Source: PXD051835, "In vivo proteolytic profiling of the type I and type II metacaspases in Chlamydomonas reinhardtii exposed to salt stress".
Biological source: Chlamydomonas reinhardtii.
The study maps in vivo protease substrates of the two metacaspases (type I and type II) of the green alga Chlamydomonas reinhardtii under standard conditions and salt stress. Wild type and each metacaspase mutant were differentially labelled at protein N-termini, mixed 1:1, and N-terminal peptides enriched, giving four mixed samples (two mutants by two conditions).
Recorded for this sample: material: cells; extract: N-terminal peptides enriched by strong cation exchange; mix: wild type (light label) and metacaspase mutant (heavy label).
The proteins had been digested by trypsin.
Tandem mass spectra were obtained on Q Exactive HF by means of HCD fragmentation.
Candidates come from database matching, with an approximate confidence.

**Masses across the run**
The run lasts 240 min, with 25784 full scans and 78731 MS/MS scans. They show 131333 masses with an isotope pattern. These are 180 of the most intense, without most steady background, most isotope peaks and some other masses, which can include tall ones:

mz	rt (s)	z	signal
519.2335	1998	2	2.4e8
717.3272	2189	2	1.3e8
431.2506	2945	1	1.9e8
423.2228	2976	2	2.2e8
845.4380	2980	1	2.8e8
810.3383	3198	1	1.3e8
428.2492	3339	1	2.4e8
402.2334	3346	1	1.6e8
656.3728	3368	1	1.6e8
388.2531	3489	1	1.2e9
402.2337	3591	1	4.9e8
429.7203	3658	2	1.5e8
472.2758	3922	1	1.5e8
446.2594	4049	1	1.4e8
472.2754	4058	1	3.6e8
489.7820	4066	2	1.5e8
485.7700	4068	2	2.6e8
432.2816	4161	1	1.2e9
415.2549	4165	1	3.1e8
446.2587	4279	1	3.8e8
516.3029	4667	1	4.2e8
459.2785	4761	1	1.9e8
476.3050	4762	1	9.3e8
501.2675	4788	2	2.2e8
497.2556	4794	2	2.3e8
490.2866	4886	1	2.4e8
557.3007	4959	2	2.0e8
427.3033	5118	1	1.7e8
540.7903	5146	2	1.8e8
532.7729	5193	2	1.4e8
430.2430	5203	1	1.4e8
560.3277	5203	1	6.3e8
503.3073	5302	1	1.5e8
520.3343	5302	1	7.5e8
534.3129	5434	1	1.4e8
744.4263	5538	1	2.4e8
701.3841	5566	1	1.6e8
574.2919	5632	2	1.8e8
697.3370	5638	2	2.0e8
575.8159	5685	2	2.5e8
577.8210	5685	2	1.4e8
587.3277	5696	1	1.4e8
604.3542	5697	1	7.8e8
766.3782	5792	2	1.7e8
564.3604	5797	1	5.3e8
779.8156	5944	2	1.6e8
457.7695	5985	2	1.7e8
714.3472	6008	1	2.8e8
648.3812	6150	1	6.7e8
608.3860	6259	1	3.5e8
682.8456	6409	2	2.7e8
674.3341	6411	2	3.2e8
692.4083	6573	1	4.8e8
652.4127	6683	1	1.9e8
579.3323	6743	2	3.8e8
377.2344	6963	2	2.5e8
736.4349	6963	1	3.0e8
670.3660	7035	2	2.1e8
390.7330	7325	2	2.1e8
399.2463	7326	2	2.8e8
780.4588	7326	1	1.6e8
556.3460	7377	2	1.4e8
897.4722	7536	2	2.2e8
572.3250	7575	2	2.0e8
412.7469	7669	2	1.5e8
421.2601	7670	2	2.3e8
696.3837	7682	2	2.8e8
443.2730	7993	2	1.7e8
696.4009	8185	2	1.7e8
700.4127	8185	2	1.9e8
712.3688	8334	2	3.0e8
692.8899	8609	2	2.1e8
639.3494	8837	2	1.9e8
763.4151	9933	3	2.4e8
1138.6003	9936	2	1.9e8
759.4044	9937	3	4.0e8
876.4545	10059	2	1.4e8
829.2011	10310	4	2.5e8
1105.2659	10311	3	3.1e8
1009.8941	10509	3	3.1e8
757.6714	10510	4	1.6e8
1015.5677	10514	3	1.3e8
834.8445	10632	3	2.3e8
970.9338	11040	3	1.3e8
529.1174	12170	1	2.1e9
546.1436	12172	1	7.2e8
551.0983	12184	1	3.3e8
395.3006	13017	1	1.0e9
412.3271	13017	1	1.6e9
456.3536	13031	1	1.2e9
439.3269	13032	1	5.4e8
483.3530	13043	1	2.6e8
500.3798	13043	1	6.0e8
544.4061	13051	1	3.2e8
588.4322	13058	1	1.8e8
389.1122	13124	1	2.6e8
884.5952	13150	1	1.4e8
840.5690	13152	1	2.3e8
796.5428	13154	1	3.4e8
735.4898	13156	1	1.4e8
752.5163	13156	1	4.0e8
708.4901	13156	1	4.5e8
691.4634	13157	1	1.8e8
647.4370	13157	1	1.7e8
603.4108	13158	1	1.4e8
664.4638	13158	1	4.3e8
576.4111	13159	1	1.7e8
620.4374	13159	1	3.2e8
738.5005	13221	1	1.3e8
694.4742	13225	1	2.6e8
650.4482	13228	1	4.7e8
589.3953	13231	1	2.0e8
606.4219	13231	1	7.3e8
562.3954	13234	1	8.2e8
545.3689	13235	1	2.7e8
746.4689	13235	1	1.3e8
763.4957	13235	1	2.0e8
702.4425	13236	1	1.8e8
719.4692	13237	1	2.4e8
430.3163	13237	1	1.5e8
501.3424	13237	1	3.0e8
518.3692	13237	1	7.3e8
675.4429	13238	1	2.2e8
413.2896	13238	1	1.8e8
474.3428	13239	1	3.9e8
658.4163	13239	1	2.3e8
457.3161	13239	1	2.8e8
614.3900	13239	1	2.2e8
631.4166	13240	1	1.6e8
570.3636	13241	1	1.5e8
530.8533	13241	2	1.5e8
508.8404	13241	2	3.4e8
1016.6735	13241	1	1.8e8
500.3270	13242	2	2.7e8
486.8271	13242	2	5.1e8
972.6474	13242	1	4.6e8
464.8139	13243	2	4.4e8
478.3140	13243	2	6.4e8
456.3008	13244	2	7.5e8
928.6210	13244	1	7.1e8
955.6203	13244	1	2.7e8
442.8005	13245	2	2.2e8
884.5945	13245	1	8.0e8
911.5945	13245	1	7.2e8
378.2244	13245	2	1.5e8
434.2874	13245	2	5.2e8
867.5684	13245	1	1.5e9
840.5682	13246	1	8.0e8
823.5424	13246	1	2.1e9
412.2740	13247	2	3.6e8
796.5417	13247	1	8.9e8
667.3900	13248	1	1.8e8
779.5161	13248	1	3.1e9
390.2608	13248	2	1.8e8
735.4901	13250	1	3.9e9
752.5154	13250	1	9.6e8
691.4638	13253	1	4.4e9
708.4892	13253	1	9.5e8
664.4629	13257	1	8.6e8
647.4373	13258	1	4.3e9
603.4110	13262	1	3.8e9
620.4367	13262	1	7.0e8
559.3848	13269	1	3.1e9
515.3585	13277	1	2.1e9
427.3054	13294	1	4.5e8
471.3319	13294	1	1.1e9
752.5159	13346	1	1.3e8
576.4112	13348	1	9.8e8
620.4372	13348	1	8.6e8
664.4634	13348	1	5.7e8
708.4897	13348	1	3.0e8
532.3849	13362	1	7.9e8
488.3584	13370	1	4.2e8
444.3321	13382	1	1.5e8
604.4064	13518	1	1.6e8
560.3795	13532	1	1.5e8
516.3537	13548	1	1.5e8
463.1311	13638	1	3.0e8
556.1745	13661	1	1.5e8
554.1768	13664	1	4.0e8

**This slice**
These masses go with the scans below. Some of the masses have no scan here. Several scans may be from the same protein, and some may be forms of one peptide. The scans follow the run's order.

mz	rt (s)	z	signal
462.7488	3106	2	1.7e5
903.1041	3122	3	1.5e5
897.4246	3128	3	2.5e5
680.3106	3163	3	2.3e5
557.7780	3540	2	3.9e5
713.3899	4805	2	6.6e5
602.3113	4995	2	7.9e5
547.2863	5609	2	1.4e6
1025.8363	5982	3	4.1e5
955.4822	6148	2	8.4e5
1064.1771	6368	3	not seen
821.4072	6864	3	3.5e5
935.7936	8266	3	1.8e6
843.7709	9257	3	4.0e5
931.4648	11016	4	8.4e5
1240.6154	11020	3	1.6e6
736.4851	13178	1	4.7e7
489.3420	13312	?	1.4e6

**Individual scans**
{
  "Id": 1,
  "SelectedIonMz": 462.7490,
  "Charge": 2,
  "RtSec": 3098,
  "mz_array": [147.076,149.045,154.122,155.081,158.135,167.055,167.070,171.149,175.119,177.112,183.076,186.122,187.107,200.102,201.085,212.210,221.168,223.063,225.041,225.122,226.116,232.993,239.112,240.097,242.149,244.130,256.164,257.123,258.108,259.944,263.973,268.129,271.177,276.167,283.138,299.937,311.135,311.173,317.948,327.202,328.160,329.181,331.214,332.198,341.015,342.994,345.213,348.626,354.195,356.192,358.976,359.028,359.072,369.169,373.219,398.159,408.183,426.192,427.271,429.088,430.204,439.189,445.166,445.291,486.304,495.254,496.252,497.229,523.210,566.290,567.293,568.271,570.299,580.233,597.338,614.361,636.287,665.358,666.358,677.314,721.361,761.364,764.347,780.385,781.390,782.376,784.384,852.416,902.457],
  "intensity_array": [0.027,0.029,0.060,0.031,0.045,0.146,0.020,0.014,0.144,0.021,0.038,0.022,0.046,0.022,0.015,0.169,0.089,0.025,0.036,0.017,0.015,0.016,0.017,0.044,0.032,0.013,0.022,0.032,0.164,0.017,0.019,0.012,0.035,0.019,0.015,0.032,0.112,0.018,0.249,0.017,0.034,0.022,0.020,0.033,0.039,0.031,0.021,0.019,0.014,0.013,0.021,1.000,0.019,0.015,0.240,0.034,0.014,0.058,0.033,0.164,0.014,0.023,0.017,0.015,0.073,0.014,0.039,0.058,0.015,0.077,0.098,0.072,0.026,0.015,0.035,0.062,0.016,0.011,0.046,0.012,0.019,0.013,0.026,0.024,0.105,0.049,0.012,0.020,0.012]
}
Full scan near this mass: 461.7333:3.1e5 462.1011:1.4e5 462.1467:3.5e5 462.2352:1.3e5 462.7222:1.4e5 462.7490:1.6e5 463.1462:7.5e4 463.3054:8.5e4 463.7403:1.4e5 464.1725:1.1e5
Interpretation: [Gln->pyro-Glu]-QAQQLPTR, 99%
From: Glyoxal or galactose oxidase (CHLRE_06g278252v5, A0A2K3DP98)
Ion assignments:
373.22,y3
175.12,y1
311.14,b3
486.30,y4
614.36,y5
183.08,b2
597.34,y5-NH3
155.08,a2
439.19,b4
276.17,y2
283.14,a3
356.19,y3-NH3

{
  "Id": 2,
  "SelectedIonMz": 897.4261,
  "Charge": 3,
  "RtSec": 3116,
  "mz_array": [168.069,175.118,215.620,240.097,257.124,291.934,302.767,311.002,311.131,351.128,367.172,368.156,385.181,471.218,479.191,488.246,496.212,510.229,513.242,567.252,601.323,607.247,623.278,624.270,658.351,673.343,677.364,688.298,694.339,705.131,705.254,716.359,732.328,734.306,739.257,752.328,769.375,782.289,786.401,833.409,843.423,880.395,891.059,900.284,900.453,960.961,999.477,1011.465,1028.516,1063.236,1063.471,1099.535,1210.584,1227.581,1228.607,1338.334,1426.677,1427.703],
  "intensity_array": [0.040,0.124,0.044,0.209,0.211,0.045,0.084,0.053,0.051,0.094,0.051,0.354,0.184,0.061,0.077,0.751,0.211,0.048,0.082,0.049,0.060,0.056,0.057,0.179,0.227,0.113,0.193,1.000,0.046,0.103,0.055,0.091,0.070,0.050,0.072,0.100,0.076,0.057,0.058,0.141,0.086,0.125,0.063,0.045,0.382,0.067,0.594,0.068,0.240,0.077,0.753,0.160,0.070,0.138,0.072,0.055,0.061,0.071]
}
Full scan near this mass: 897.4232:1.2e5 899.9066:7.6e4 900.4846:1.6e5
Interpretation: [Gln->pyro-Glu]-QQQQQQQQQQAQQAQGGQGLPSER, 99%
From: J domain-containing protein (CHLRE_16g694450v5, A0A2K3CSC6)
Ion assignments:
488.25,y4
900.45,y9
368.16,b3
1028.52,y10
658.35,y6
496.21,b4
257.12,QQ internal
240.10,b2
385.18,QQQ internal
624.27,b5
1099.54,y11
833.41,y16-NH3 2+
1227.58,y12
880.40,b7
175.12,y1
752.33,b6
351.13,b3-NH3
843.42,y8
513.24,QQQQ internal
479.19,b4-NH3
769.38,y7-NH3
1210.58,y12-NH3
1011.47,y10-NH3
960.96,y18-H2O 2+
471.22,y4-NH3
1426.68,y14
601.32,y5
786.40,y7
607.25,b5-NH3
734.31,b6-H2O

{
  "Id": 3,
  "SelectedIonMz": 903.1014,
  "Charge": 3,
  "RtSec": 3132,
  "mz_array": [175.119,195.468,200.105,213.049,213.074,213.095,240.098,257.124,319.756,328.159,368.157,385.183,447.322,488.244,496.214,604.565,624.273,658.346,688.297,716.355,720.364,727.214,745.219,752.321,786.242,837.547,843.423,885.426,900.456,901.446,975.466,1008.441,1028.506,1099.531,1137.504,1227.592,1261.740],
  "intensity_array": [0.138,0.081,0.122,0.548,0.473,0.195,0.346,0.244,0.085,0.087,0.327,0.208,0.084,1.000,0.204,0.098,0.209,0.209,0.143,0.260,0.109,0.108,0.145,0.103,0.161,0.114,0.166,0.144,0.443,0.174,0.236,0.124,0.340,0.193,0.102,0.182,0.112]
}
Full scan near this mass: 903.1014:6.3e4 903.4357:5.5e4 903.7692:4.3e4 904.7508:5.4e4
Against scan 2, this peptide measures about 17.03 Da heavier. The peaks in common include scan 2's y1, y4, y6, y8, y9, y10, y11 and y12. Shifted by that mass: that scan's b2 to 257.12, b3 to 385.18.
Interpretation: QQQQQQQQQQAQQAQGGQGLPSER, 90%
From: J domain-containing protein (CHLRE_16g694450v5, A0A2K3CSC6)
Ion assignments:
488.24,y4
900.46,y9
240.10,b2-NH3
1028.51,y10
368.16,b3-NH3
257.12,b2
658.35,y6
624.27,b5-NH3
385.18,b3
496.21,b4-NH3
1099.53,y11
1227.59,y12
843.42,y8
175.12,y1
1008.44,b8-NH3
752.32,b6-NH3
328.16,QQA internal

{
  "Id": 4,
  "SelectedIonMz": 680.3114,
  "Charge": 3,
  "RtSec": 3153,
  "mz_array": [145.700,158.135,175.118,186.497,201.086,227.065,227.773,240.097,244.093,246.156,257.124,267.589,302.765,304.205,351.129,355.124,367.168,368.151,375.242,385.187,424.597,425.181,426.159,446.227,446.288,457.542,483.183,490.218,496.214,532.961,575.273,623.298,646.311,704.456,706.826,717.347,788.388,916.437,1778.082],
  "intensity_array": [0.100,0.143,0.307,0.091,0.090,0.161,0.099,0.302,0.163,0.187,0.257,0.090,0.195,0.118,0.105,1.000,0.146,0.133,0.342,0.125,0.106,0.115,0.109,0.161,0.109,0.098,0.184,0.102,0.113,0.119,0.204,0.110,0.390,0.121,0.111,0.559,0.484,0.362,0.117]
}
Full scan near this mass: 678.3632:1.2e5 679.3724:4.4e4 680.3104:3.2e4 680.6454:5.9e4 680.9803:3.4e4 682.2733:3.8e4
Interpretation: [Gln->pyro-Glu]-QDQAGQQQQQQAAAEAEAR, 99%
From: Uncharacterized protein (CHLRE_03g146227v5, A0A2K3DVD8)
Ion assignments:
355.12,b3
717.35,y7
788.39,y8
646.31,y6
916.44,y9
175.12,y1
257.12,QQ internal
575.27,y5
246.16,y2
483.18,b5
244.09,DQ internal
446.23,y4
227.07,b2
426.16,b4
201.09,AE internal

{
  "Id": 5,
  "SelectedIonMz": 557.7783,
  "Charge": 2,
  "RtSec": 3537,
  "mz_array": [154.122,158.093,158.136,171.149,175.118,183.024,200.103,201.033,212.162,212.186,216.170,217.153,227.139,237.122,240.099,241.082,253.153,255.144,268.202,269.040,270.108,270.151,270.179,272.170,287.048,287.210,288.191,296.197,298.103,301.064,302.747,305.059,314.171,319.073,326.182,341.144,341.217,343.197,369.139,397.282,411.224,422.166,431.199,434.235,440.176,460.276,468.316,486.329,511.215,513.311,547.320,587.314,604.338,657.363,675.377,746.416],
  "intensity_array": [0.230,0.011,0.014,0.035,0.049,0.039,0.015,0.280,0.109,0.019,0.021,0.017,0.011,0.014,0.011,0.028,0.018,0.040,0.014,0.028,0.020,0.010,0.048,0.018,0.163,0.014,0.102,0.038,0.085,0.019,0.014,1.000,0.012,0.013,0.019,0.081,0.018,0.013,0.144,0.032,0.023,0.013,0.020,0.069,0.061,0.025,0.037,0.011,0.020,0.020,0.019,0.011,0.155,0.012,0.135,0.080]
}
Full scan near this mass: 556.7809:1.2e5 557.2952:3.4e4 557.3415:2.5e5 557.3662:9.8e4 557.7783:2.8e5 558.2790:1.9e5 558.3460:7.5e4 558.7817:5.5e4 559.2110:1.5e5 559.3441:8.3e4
Interpretation: [Gln->pyro-Glu]-QEGAAAGLGTTR, 99%
From: Uncharacterized protein (CHLRE_09g399104v5, A0A2K3DEV1)
Ion assignments:
604.34,y6
369.14,b4
675.38,y7
298.10,b3
341.14,a4
746.42,y8
434.24,y4
440.18,b5
175.12,y1
241.08,b2
270.11,a3
511.22,b6
547.32,y5
200.10,GAA internal
422.17,b5-H2O
657.36,y7-H2O
158.09,y1-NH3
587.31,y6-NH3

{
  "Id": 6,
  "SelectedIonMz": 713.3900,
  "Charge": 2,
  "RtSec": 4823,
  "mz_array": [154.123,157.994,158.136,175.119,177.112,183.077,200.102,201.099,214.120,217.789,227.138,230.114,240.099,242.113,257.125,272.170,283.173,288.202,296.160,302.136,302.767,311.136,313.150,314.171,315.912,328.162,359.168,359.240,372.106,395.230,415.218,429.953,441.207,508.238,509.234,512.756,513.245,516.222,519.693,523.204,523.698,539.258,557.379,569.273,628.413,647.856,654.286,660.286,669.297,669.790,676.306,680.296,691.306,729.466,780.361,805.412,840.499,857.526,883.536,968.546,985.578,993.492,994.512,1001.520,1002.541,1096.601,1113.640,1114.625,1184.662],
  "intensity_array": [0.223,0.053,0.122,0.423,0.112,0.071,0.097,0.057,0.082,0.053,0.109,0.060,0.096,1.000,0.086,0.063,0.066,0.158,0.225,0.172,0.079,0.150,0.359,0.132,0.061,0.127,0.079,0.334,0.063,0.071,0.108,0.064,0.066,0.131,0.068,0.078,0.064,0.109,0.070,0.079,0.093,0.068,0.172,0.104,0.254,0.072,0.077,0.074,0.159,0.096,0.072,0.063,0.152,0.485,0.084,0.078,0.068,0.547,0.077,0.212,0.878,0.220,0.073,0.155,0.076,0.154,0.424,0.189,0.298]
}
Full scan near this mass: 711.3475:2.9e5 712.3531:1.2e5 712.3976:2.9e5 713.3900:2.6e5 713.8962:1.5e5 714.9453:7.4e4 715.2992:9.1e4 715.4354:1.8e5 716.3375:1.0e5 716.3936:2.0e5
Interpretation: unassigned

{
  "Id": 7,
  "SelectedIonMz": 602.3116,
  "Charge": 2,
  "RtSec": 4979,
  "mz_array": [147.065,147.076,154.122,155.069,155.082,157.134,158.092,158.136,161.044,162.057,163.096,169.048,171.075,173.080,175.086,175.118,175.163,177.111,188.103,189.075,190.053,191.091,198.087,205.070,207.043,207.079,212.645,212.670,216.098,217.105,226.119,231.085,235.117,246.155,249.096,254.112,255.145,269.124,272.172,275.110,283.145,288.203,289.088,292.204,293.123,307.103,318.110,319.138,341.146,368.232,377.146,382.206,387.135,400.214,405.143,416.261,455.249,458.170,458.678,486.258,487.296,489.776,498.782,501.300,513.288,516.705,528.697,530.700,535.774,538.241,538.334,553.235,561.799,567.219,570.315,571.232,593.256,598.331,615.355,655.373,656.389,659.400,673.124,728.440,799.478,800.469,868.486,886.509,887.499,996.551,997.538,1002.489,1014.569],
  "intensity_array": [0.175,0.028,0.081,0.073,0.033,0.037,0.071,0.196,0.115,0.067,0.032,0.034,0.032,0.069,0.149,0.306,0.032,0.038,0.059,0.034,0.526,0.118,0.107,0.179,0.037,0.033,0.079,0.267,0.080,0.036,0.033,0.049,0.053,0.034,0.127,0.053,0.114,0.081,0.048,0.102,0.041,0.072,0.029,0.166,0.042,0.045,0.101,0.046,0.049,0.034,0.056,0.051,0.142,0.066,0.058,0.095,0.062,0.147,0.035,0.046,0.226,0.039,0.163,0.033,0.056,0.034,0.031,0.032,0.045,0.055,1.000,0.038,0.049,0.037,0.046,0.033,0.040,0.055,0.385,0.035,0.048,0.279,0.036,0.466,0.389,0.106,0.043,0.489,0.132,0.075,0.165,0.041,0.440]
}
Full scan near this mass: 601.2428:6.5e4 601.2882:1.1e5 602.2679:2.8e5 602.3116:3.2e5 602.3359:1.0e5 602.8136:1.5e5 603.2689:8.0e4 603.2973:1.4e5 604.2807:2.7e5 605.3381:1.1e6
Interpretation: [Acetyl]-M[Oxidation]QSALQAQLR, 99%
From: BRISC and BRCA1-A complex member 2 (CHLRE_09g401367v5, A0A2K3DF12)
Ion assignments:
190.05,b1
886.51,y8
728.44,y6
1014.57,y9
799.48,y7
615.36,y5
175.12,y1
487.30,y4
997.54,y9-NH3
498.78,y9-H2O 2+
458.17,b4-H2O
387.14,b3-H2O
198.09,QS-H2O internal
318.11,b2
416.26,y3
216.10,QS internal
996.55,y9-H2O
288.20,y2
158.09,y1-NH3
162.06,a1
188.10,QS-CO internal
405.14,b3
377.15,a3
598.33,y5-NH3
254.11,b2-CH4SO
341.15,b3-CH4SO
570.32,prec-CH4SO 2+

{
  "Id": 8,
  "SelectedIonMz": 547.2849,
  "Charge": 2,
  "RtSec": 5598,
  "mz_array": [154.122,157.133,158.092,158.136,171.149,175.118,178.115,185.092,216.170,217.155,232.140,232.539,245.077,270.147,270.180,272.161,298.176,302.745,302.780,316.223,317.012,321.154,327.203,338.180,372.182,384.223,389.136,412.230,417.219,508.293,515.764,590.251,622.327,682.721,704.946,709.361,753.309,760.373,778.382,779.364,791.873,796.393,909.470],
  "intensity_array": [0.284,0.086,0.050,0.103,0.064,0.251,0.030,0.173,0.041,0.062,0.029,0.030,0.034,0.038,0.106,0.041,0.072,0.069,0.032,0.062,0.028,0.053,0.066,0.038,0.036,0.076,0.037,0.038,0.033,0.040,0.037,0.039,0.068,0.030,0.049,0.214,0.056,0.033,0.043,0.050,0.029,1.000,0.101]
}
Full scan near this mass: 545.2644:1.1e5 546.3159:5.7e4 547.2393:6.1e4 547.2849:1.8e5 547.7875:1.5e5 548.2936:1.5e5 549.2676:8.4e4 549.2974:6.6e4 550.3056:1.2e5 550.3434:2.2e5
Interpretation: [Acetyl]-AAISSNGLYR, 99%
From: RPA43 OB domain-containing protein (CHLRE_02g086750v5, A0A2K3E0Y0)
Ion assignments:
796.39,y7
175.12,y1
709.36,y6
185.09,b2
270.18,a3
909.47,y8
298.18,b3
622.33,y5
321.15,y2-NH3
779.36,y7-NH3
158.09,y1-NH3
778.38,y7-H2O
272.16,AIS internal
338.18,y2

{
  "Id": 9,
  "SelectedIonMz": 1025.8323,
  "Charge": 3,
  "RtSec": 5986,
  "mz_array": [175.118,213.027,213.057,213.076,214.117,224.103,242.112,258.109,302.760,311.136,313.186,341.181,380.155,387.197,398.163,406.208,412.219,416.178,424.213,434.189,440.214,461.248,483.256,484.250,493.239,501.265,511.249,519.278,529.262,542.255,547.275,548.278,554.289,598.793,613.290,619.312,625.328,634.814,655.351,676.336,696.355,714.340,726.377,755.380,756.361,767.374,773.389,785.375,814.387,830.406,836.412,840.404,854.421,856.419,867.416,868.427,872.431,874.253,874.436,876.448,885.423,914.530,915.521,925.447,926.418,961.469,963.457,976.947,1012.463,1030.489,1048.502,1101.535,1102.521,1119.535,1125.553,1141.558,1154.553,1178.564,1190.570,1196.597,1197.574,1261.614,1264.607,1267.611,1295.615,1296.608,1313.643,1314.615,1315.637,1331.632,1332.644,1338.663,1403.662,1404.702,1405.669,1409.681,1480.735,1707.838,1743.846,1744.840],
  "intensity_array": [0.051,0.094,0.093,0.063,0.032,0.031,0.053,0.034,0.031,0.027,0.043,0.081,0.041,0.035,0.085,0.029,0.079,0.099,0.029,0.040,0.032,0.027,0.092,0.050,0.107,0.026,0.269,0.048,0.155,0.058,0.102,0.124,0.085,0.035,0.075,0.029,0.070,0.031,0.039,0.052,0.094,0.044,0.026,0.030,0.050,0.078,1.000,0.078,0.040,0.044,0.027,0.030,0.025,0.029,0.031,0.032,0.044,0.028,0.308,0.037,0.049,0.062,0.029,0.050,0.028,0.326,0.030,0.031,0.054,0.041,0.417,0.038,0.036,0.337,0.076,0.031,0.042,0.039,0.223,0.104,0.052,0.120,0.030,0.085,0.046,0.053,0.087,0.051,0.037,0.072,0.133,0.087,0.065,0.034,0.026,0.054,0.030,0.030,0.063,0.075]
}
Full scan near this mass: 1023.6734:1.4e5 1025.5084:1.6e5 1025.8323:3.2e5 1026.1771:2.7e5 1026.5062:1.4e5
Interpretation: ASTSSIPTSAGGAATAPSGVAAAAASSTPGASANTR via the M+1 peak, 90%
From: Uncharacterized protein (CHLRE_14g618150v5, A0A2K3CXT7)
Ion assignments:
773.39,y8
1048.50,y11
1119.54,y12
961.47,y10
874.44,y9
1190.57,y13
529.26,b6-H2O
1332.64,y15
548.28,y5
1261.61,y14
547.28,b6
416.18,b5-H2O
483.26,PSGVAA internal
1313.64,b16-H2O
341.18,ATAP internal
412.22,PSGVA internal
1744.84,y20 iso1
1331.63,b16
1403.66,y16
1743.85,y20
242.11,b3-H2O
676.34,y7
1314.62,y15-H2O
175.12,y1
756.36,y8-NH3
885.42,b10-H2O
519.28,a6
872.43,y20 2+
313.19,VAAA internal
1030.49,y11-H2O
814.39,b9-H2O
434.19,b5
1101.54,y12-H2O
1315.64,y15-NH3
1102.52,y12-NH3
387.20,y8 2+
214.12,AAA internal
1141.56,b14-H2O
755.38,y8-H2O
1264.61,y30 2+
856.42,y9-H2O
619.31,y6
461.25,y4

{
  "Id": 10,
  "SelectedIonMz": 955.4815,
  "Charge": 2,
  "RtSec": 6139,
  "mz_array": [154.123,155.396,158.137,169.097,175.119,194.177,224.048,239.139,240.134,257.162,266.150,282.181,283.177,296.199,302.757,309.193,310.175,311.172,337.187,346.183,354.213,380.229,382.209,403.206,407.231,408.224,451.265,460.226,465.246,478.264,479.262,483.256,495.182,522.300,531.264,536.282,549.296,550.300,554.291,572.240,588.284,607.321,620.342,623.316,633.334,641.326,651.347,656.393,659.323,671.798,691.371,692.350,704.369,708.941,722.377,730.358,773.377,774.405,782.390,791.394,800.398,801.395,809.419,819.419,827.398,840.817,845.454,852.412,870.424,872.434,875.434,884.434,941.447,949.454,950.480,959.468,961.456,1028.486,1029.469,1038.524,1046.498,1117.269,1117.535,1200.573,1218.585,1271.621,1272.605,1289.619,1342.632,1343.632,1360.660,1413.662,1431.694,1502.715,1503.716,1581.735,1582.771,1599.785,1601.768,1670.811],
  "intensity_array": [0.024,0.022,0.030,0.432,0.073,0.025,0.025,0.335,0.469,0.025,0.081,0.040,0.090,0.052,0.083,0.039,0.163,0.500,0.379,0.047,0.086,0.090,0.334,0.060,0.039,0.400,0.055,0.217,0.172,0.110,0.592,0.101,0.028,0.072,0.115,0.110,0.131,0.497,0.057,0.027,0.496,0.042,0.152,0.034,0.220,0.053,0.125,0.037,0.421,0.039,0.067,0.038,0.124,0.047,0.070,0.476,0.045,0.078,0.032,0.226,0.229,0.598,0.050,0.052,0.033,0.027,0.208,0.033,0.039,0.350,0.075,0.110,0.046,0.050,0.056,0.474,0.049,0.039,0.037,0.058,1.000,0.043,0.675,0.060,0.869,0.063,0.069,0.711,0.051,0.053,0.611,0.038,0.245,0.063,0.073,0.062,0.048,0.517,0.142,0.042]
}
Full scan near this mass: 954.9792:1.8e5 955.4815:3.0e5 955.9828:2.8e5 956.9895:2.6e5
Interpretation: AAPAPAAAATASSAAAAGAGGGNR, 99%
From: Eukaryotic translation initiation factor 3 subunit A (CHLRE_13g564250v5, A0A2K3CZ51)
Ion assignments:
1046.50,y13
1218.59,y15
1289.62,y16
1117.54,y14
1360.66,y17
801.40,y10
479.26,b6
1599.79,y20
311.17,b4
550.30,b7
588.28,y7
730.36,y9
959.47,y12
240.13,b3
169.10,AP internal
659.32,y8
408.22,b5
337.19,APAP internal
872.43,y11
382.21,PAAAA internal
1431.69,y18
800.40,y20 2+
791.39,y20-H2O 2+
460.23,y5
531.26,y6
884.43,y22 2+
483.26,PAAAAT internal
283.18,a4
380.23,a5
266.15,PAP internal
875.43,y22-H2O 2+
175.12,y1
522.30,a7
1272.61,y16-NH3
1271.62,y16-H2O
1200.57,y15-H2O
403.21,y4
1038.52,b13
451.27,a6
1343.63,y17-NH3
1582.77,y20-NH3
346.18,y3
941.45,y12-H2O
1670.81,y21
1028.49,y13-H2O
1029.47,y13-NH3
827.40,y21-NH3 2+

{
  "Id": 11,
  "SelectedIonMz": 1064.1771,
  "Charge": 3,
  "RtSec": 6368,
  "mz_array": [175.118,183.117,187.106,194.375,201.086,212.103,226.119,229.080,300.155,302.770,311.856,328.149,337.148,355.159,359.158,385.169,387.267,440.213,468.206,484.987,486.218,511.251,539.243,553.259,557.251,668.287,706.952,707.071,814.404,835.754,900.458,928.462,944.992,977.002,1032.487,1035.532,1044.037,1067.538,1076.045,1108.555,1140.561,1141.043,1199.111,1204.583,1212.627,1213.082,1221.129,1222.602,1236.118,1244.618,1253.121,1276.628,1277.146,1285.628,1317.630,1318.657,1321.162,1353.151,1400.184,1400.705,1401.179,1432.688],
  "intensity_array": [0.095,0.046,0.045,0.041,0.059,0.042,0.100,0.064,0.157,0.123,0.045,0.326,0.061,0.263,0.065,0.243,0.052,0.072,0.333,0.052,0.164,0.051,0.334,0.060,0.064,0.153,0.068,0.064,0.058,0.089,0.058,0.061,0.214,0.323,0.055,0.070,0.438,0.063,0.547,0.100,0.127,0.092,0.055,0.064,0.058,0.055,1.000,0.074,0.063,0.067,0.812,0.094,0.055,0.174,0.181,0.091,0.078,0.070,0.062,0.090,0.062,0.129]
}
Interpretation: [Acetyl]-ADVGTAEPQEPTPGPVENRPTAM[Oxidation]PSSEVLR, 90%
From: Uncharacterized protein (CHLRE_14g618150v5, A0A2K3CXT7)
Ion assignments:
1253.12,y23 2+
1076.05,y20 2+
1044.04,y20-CH4SO 2+
539.24,b6-H2O
468.21,b5-H2O
328.15,b3
977.00,y18 2+
355.16,EPQ internal
385.17,b4
944.99,y18-CH4SO 2+
1317.63,y24 2+
486.22,b5
300.16,a3
668.29,b7-H2O
1140.56,y21 2+
226.12,PQ internal
1108.56,y21-CH4SO 2+
175.12,y1
1321.16,y25-CH4SO 2+
440.21,PVEN internal
1353.15,y25 2+
1244.62,y23-NH3 2+
1204.58,y22 2+
557.25,b6
229.08,b2
1067.54,y20-NH3 2+
337.15,EPQ-H2O internal
928.46,y17 2+
553.26,PQEPT internal
201.09,a2
387.27,y3

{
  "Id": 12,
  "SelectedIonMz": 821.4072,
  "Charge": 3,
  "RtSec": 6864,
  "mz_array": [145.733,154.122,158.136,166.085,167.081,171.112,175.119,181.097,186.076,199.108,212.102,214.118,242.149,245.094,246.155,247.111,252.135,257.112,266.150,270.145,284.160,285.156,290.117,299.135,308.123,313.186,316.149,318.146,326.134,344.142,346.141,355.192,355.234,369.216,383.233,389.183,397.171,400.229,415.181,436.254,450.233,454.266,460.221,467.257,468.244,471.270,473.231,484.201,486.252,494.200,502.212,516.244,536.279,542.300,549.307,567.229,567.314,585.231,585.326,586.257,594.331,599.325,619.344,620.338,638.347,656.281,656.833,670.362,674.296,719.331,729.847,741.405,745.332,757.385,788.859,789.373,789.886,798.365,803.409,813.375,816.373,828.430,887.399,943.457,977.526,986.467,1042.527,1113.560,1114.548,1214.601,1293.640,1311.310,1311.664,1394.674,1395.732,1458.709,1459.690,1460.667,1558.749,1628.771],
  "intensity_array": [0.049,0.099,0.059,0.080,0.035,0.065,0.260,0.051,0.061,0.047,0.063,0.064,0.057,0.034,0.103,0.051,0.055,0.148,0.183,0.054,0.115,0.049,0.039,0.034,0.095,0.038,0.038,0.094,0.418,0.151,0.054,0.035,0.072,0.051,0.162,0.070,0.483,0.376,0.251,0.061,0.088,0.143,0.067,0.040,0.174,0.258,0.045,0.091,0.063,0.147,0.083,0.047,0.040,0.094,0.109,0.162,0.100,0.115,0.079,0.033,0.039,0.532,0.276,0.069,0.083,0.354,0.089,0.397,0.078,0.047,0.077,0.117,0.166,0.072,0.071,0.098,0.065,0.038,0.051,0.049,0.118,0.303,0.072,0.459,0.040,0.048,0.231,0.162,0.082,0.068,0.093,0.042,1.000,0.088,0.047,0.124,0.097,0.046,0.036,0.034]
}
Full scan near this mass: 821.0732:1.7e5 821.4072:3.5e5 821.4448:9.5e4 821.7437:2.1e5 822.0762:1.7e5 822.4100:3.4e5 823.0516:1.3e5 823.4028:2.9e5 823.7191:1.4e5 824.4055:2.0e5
Interpretation: none found

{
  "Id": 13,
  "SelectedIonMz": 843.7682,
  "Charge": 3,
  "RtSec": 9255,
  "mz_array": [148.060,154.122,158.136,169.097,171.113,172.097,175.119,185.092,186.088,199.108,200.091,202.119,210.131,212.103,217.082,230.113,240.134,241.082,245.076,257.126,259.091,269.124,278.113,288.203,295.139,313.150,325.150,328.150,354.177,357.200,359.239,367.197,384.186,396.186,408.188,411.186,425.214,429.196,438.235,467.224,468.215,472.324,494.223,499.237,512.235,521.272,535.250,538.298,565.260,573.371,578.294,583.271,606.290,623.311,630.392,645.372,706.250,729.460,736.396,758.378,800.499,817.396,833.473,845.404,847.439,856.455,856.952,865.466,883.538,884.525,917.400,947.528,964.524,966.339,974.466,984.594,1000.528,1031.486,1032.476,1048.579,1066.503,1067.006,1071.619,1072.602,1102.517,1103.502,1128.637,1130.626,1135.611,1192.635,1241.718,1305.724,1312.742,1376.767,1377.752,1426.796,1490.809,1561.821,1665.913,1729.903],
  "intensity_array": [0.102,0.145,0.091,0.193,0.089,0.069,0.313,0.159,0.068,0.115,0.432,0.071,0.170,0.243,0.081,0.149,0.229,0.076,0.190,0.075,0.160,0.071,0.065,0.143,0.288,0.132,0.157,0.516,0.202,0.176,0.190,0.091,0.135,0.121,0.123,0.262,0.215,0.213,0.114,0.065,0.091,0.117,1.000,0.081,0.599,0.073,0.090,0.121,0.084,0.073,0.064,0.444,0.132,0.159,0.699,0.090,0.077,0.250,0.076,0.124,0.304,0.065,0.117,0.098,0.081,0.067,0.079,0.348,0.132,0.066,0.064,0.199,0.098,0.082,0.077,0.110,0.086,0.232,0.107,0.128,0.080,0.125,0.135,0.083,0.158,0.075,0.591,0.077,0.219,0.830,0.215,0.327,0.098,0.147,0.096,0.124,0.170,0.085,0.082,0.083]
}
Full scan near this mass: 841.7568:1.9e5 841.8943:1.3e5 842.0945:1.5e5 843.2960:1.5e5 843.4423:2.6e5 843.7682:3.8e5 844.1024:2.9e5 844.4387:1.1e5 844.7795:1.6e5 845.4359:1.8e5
Interpretation: AEQTTAPTPAANALGSTM[Oxidation]AVGTIALR, 99%
From: Uncharacterized protein (CHLRE_02g081250v5, A0A2K3E0L8)
Ion assignments:
1192.64,y12
630.39,y6
1128.64,y12-CH4SO
865.47,y18 2+
1305.72,y13
175.12,y1
800.50,y8
729.46,y7
240.13,PAA internal
1135.61,y11
1241.72,y13-CH4SO
425.21,PAANA internal
354.18,PAAN internal
947.53,y9
359.24,y3
1490.81,y15
1376.77,y14
288.20,y2
1071.62,y11-CH4SO
883.54,y9-CH4SO
1048.58,y10
1426.80,y15-CH4SO
538.30,PAANAL internal
472.32,y4
833.47,y18-CH4SO 2+
438.24,PTPAA internal
964.52,y20 2+
367.20,APTP internal
1561.82,y16
856.95,y18-NH3 2+
257.13,AAN internal
573.37,y5
856.46,y18-H2O 2+

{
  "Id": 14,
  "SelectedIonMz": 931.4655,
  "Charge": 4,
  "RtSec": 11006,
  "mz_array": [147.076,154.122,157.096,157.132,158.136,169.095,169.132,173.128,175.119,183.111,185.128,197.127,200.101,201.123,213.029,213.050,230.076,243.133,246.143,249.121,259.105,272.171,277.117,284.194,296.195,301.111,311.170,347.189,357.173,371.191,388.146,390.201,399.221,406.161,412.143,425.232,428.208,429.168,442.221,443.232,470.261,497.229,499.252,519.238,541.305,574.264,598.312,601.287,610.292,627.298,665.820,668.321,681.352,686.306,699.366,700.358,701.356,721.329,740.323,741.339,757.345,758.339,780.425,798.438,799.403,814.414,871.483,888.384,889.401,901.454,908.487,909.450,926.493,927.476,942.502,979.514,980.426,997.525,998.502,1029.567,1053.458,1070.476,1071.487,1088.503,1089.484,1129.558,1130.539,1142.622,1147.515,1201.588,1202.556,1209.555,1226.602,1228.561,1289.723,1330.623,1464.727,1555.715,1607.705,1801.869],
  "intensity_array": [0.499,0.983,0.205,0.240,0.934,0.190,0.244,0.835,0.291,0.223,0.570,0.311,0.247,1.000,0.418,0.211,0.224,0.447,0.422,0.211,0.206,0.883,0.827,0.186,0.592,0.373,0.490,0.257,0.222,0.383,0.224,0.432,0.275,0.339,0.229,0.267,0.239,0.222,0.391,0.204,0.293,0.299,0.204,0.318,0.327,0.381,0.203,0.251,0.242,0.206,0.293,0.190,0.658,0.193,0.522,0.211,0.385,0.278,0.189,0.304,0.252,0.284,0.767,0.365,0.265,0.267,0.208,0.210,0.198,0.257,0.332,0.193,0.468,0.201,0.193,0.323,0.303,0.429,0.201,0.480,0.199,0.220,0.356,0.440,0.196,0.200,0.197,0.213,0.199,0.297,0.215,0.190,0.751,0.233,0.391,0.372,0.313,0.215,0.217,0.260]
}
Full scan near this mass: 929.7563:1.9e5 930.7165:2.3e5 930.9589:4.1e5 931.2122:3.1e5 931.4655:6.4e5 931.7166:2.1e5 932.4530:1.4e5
Interpretation: LAVDAAGTVQAGGDLSEPVNTTNNM[Oxidation]SLLEFELVTVGA via the M+3 peak, 60% or LAVDAAGTVQAGGDLSEPVNTTNN[Deamidated]M[Oxidation]SLLEFELVTVGA via the M+2 peak, 10% or LAVDAAGTVQAGGDLSEPVN[Deamidated]TTNNM[Oxidation]SLLEFELVTVGA via the M+2 peak, 10% or LAVDAAGTVQAGGDLSEPVNTTN[Deamidated]NM[Oxidation]SLLEFELVTVGA via the M+2 peak, 10%
The 1 Da shift has two readings: isotope or deamidation.
From: Single-stranded DNA binding protein Ssb-like OB fold domain-containing protein (CHLRE_03g208000v5, A8IX19)
Ion assignments (first sequence):
780.43,b9-H2O
1226.60,b14
681.35,b8-H2O
185.13,b2
699.37,b8
147.08,y2
311.17,PVN internal
926.49,b10
390.20,LEF internal
997.53,b11
246.14,y3
301.11,AGGD internal
798.44,b9
406.16,EFE internal
908.49,b10-H2O
541.31,b6
979.51,b11-H2O
470.26,b5
399.22,b4
347.19,y4
200.10,AAG internal
157.13,a2
230.08,GGD internal
357.17,AVDA internal
598.31,b7
909.45,b10-NH3
1209.56,b14-NH3
284.19,b3

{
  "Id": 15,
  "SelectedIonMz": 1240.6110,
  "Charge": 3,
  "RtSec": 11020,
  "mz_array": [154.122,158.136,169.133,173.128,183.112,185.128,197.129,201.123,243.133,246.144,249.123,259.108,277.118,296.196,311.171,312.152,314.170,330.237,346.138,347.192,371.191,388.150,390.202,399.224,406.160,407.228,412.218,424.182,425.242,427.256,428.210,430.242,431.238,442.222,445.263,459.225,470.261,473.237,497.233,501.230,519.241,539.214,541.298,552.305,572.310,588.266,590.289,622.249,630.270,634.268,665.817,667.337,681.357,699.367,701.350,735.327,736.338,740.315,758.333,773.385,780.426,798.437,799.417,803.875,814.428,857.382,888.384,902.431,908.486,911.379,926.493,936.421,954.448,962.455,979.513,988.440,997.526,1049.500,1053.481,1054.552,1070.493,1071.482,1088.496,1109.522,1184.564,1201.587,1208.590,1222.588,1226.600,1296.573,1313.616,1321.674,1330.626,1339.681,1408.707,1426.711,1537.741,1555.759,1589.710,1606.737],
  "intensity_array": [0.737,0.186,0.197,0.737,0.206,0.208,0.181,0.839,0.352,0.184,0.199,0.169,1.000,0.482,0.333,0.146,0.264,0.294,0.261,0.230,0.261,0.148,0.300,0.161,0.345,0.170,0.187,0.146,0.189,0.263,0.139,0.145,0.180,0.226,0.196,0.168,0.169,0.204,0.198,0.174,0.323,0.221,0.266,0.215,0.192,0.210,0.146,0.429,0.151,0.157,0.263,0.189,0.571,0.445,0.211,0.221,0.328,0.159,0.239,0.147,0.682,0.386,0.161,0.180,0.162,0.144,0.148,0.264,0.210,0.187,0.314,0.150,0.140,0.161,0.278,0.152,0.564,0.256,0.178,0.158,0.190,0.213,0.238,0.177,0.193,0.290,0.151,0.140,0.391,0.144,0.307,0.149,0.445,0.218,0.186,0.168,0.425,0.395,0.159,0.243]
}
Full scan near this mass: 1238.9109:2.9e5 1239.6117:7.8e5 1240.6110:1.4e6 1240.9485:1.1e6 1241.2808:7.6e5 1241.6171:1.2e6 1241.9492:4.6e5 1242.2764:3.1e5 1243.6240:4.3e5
Interpretation: LAVDAAGTVQAGGDLSEPVNTTNNM[Oxidation]SLLEFELVTVGA, 90%
From: Single-stranded DNA binding protein Ssb-like OB fold domain-containing protein (CHLRE_03g208000v5, A8IX19)
Ion assignments:
780.43,b9-H2O
681.36,b8-H2O
997.53,b11
699.37,b8
1537.74,b17-H2O
1555.76,b17
1226.60,b14
798.44,b9
406.16,EFE internal
311.17,PVN internal
519.24,LEFE internal
926.49,b10
390.20,LEF internal
979.51,b11-H2O
541.30,b6
347.19,y4
1339.68,b15
908.49,b10-H2O
185.13,b2
412.22,PVNT internal
1408.71,b16-H2O
246.14,y3
470.26,b5
1426.71,b16
399.22,b4
1054.55,b12
1208.59,b14-H2O
1321.67,b15-H2O
388.15,EFE-H2O internal

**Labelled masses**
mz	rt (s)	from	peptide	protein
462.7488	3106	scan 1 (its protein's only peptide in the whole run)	[Gln->pyro-Glu]-QAQQLPTR	Glyoxal or galactose oxidase (A0A2K3DP98) (rests on one peptide)
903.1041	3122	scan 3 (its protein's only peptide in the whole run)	QQQQQQQQQQAQQAQGGQGLPSER	J domain-containing protein (A0A2K3CSC6) (rests on one peptide)
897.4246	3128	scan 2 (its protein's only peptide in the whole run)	[Gln->pyro-Glu]-QQQQQQQQQQAQQAQGGQGLPSER	J domain-containing protein (A0A2K3CSC6) (rests on one peptide)
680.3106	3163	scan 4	[Gln->pyro-Glu]-QDQAGQQQQQQAAAEAEAR	Uncharacterized protein (A0A2K3DVD8)
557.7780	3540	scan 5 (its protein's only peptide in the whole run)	[Gln->pyro-Glu]-QEGAAAGLGTTR	Uncharacterized protein (A0A2K3DEV1) (rests on one peptide)
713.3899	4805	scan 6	unassigned	-
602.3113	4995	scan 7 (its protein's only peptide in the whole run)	[Acetyl]-M[Oxidation]QSALQAQLR	BRISC and BRCA1-A complex member 2 (A0A2K3DF12) (rests on one peptide)
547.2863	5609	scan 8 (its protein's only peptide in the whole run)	[Acetyl]-AAISSNGLYR	RPA43 OB domain-containing protein (A0A2K3E0Y0) (rests on one peptide)
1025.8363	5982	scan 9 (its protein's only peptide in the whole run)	ASTSSIPTSAGGAATAPSGVAAAAASSTPGASANTR via the M+1 peak	Uncharacterized protein (A0A2K3CXT7) (rests on one peptide)
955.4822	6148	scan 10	AAPAPAAAATASSAAAAGAGGGNR	Eukaryotic translation initiation factor 3 subunit A (A0A2K3CZ51)
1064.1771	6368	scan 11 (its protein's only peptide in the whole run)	[Acetyl]-ADVGTAEPQEPTPGPVENRPTAM[Oxidation]PSSEVLR	Uncharacterized protein (A0A2K3CXT7) (rests on one peptide)
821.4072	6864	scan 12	unassigned	-
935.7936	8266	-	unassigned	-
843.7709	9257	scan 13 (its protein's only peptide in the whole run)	AEQTTAPTPAANALGSTM[Oxidation]AVGTIALR	Uncharacterized protein (A0A2K3E0L8) (rests on one peptide)
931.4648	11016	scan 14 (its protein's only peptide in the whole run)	LAVDAAGTVQAGGDLSEPVNTTNNM[Oxidation]SLLEFELVTVGA via the M+3 peak (uncertain)	Single-stranded DNA binding protein Ssb-like OB fold domain-containing protein (A8IX19) (rests on one peptide)
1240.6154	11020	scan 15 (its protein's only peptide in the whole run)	LAVDAAGTVQAGGDLSEPVNTTNNM[Oxidation]SLLEFELVTVGA	Single-stranded DNA binding protein Ssb-like OB fold domain-containing protein (A8IX19) (rests on one peptide)
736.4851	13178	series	probably an ethoxylated polymer, one of a series 44.026 Da apart in neutral mass	-
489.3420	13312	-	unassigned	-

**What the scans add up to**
- Scans 9 and 11: 2 peptides of Uncharacterized protein (CHLRE_14g618150v5, A0A2K3CXT7). These scans cover residues 2-31 and 489-524 of its 835 residues.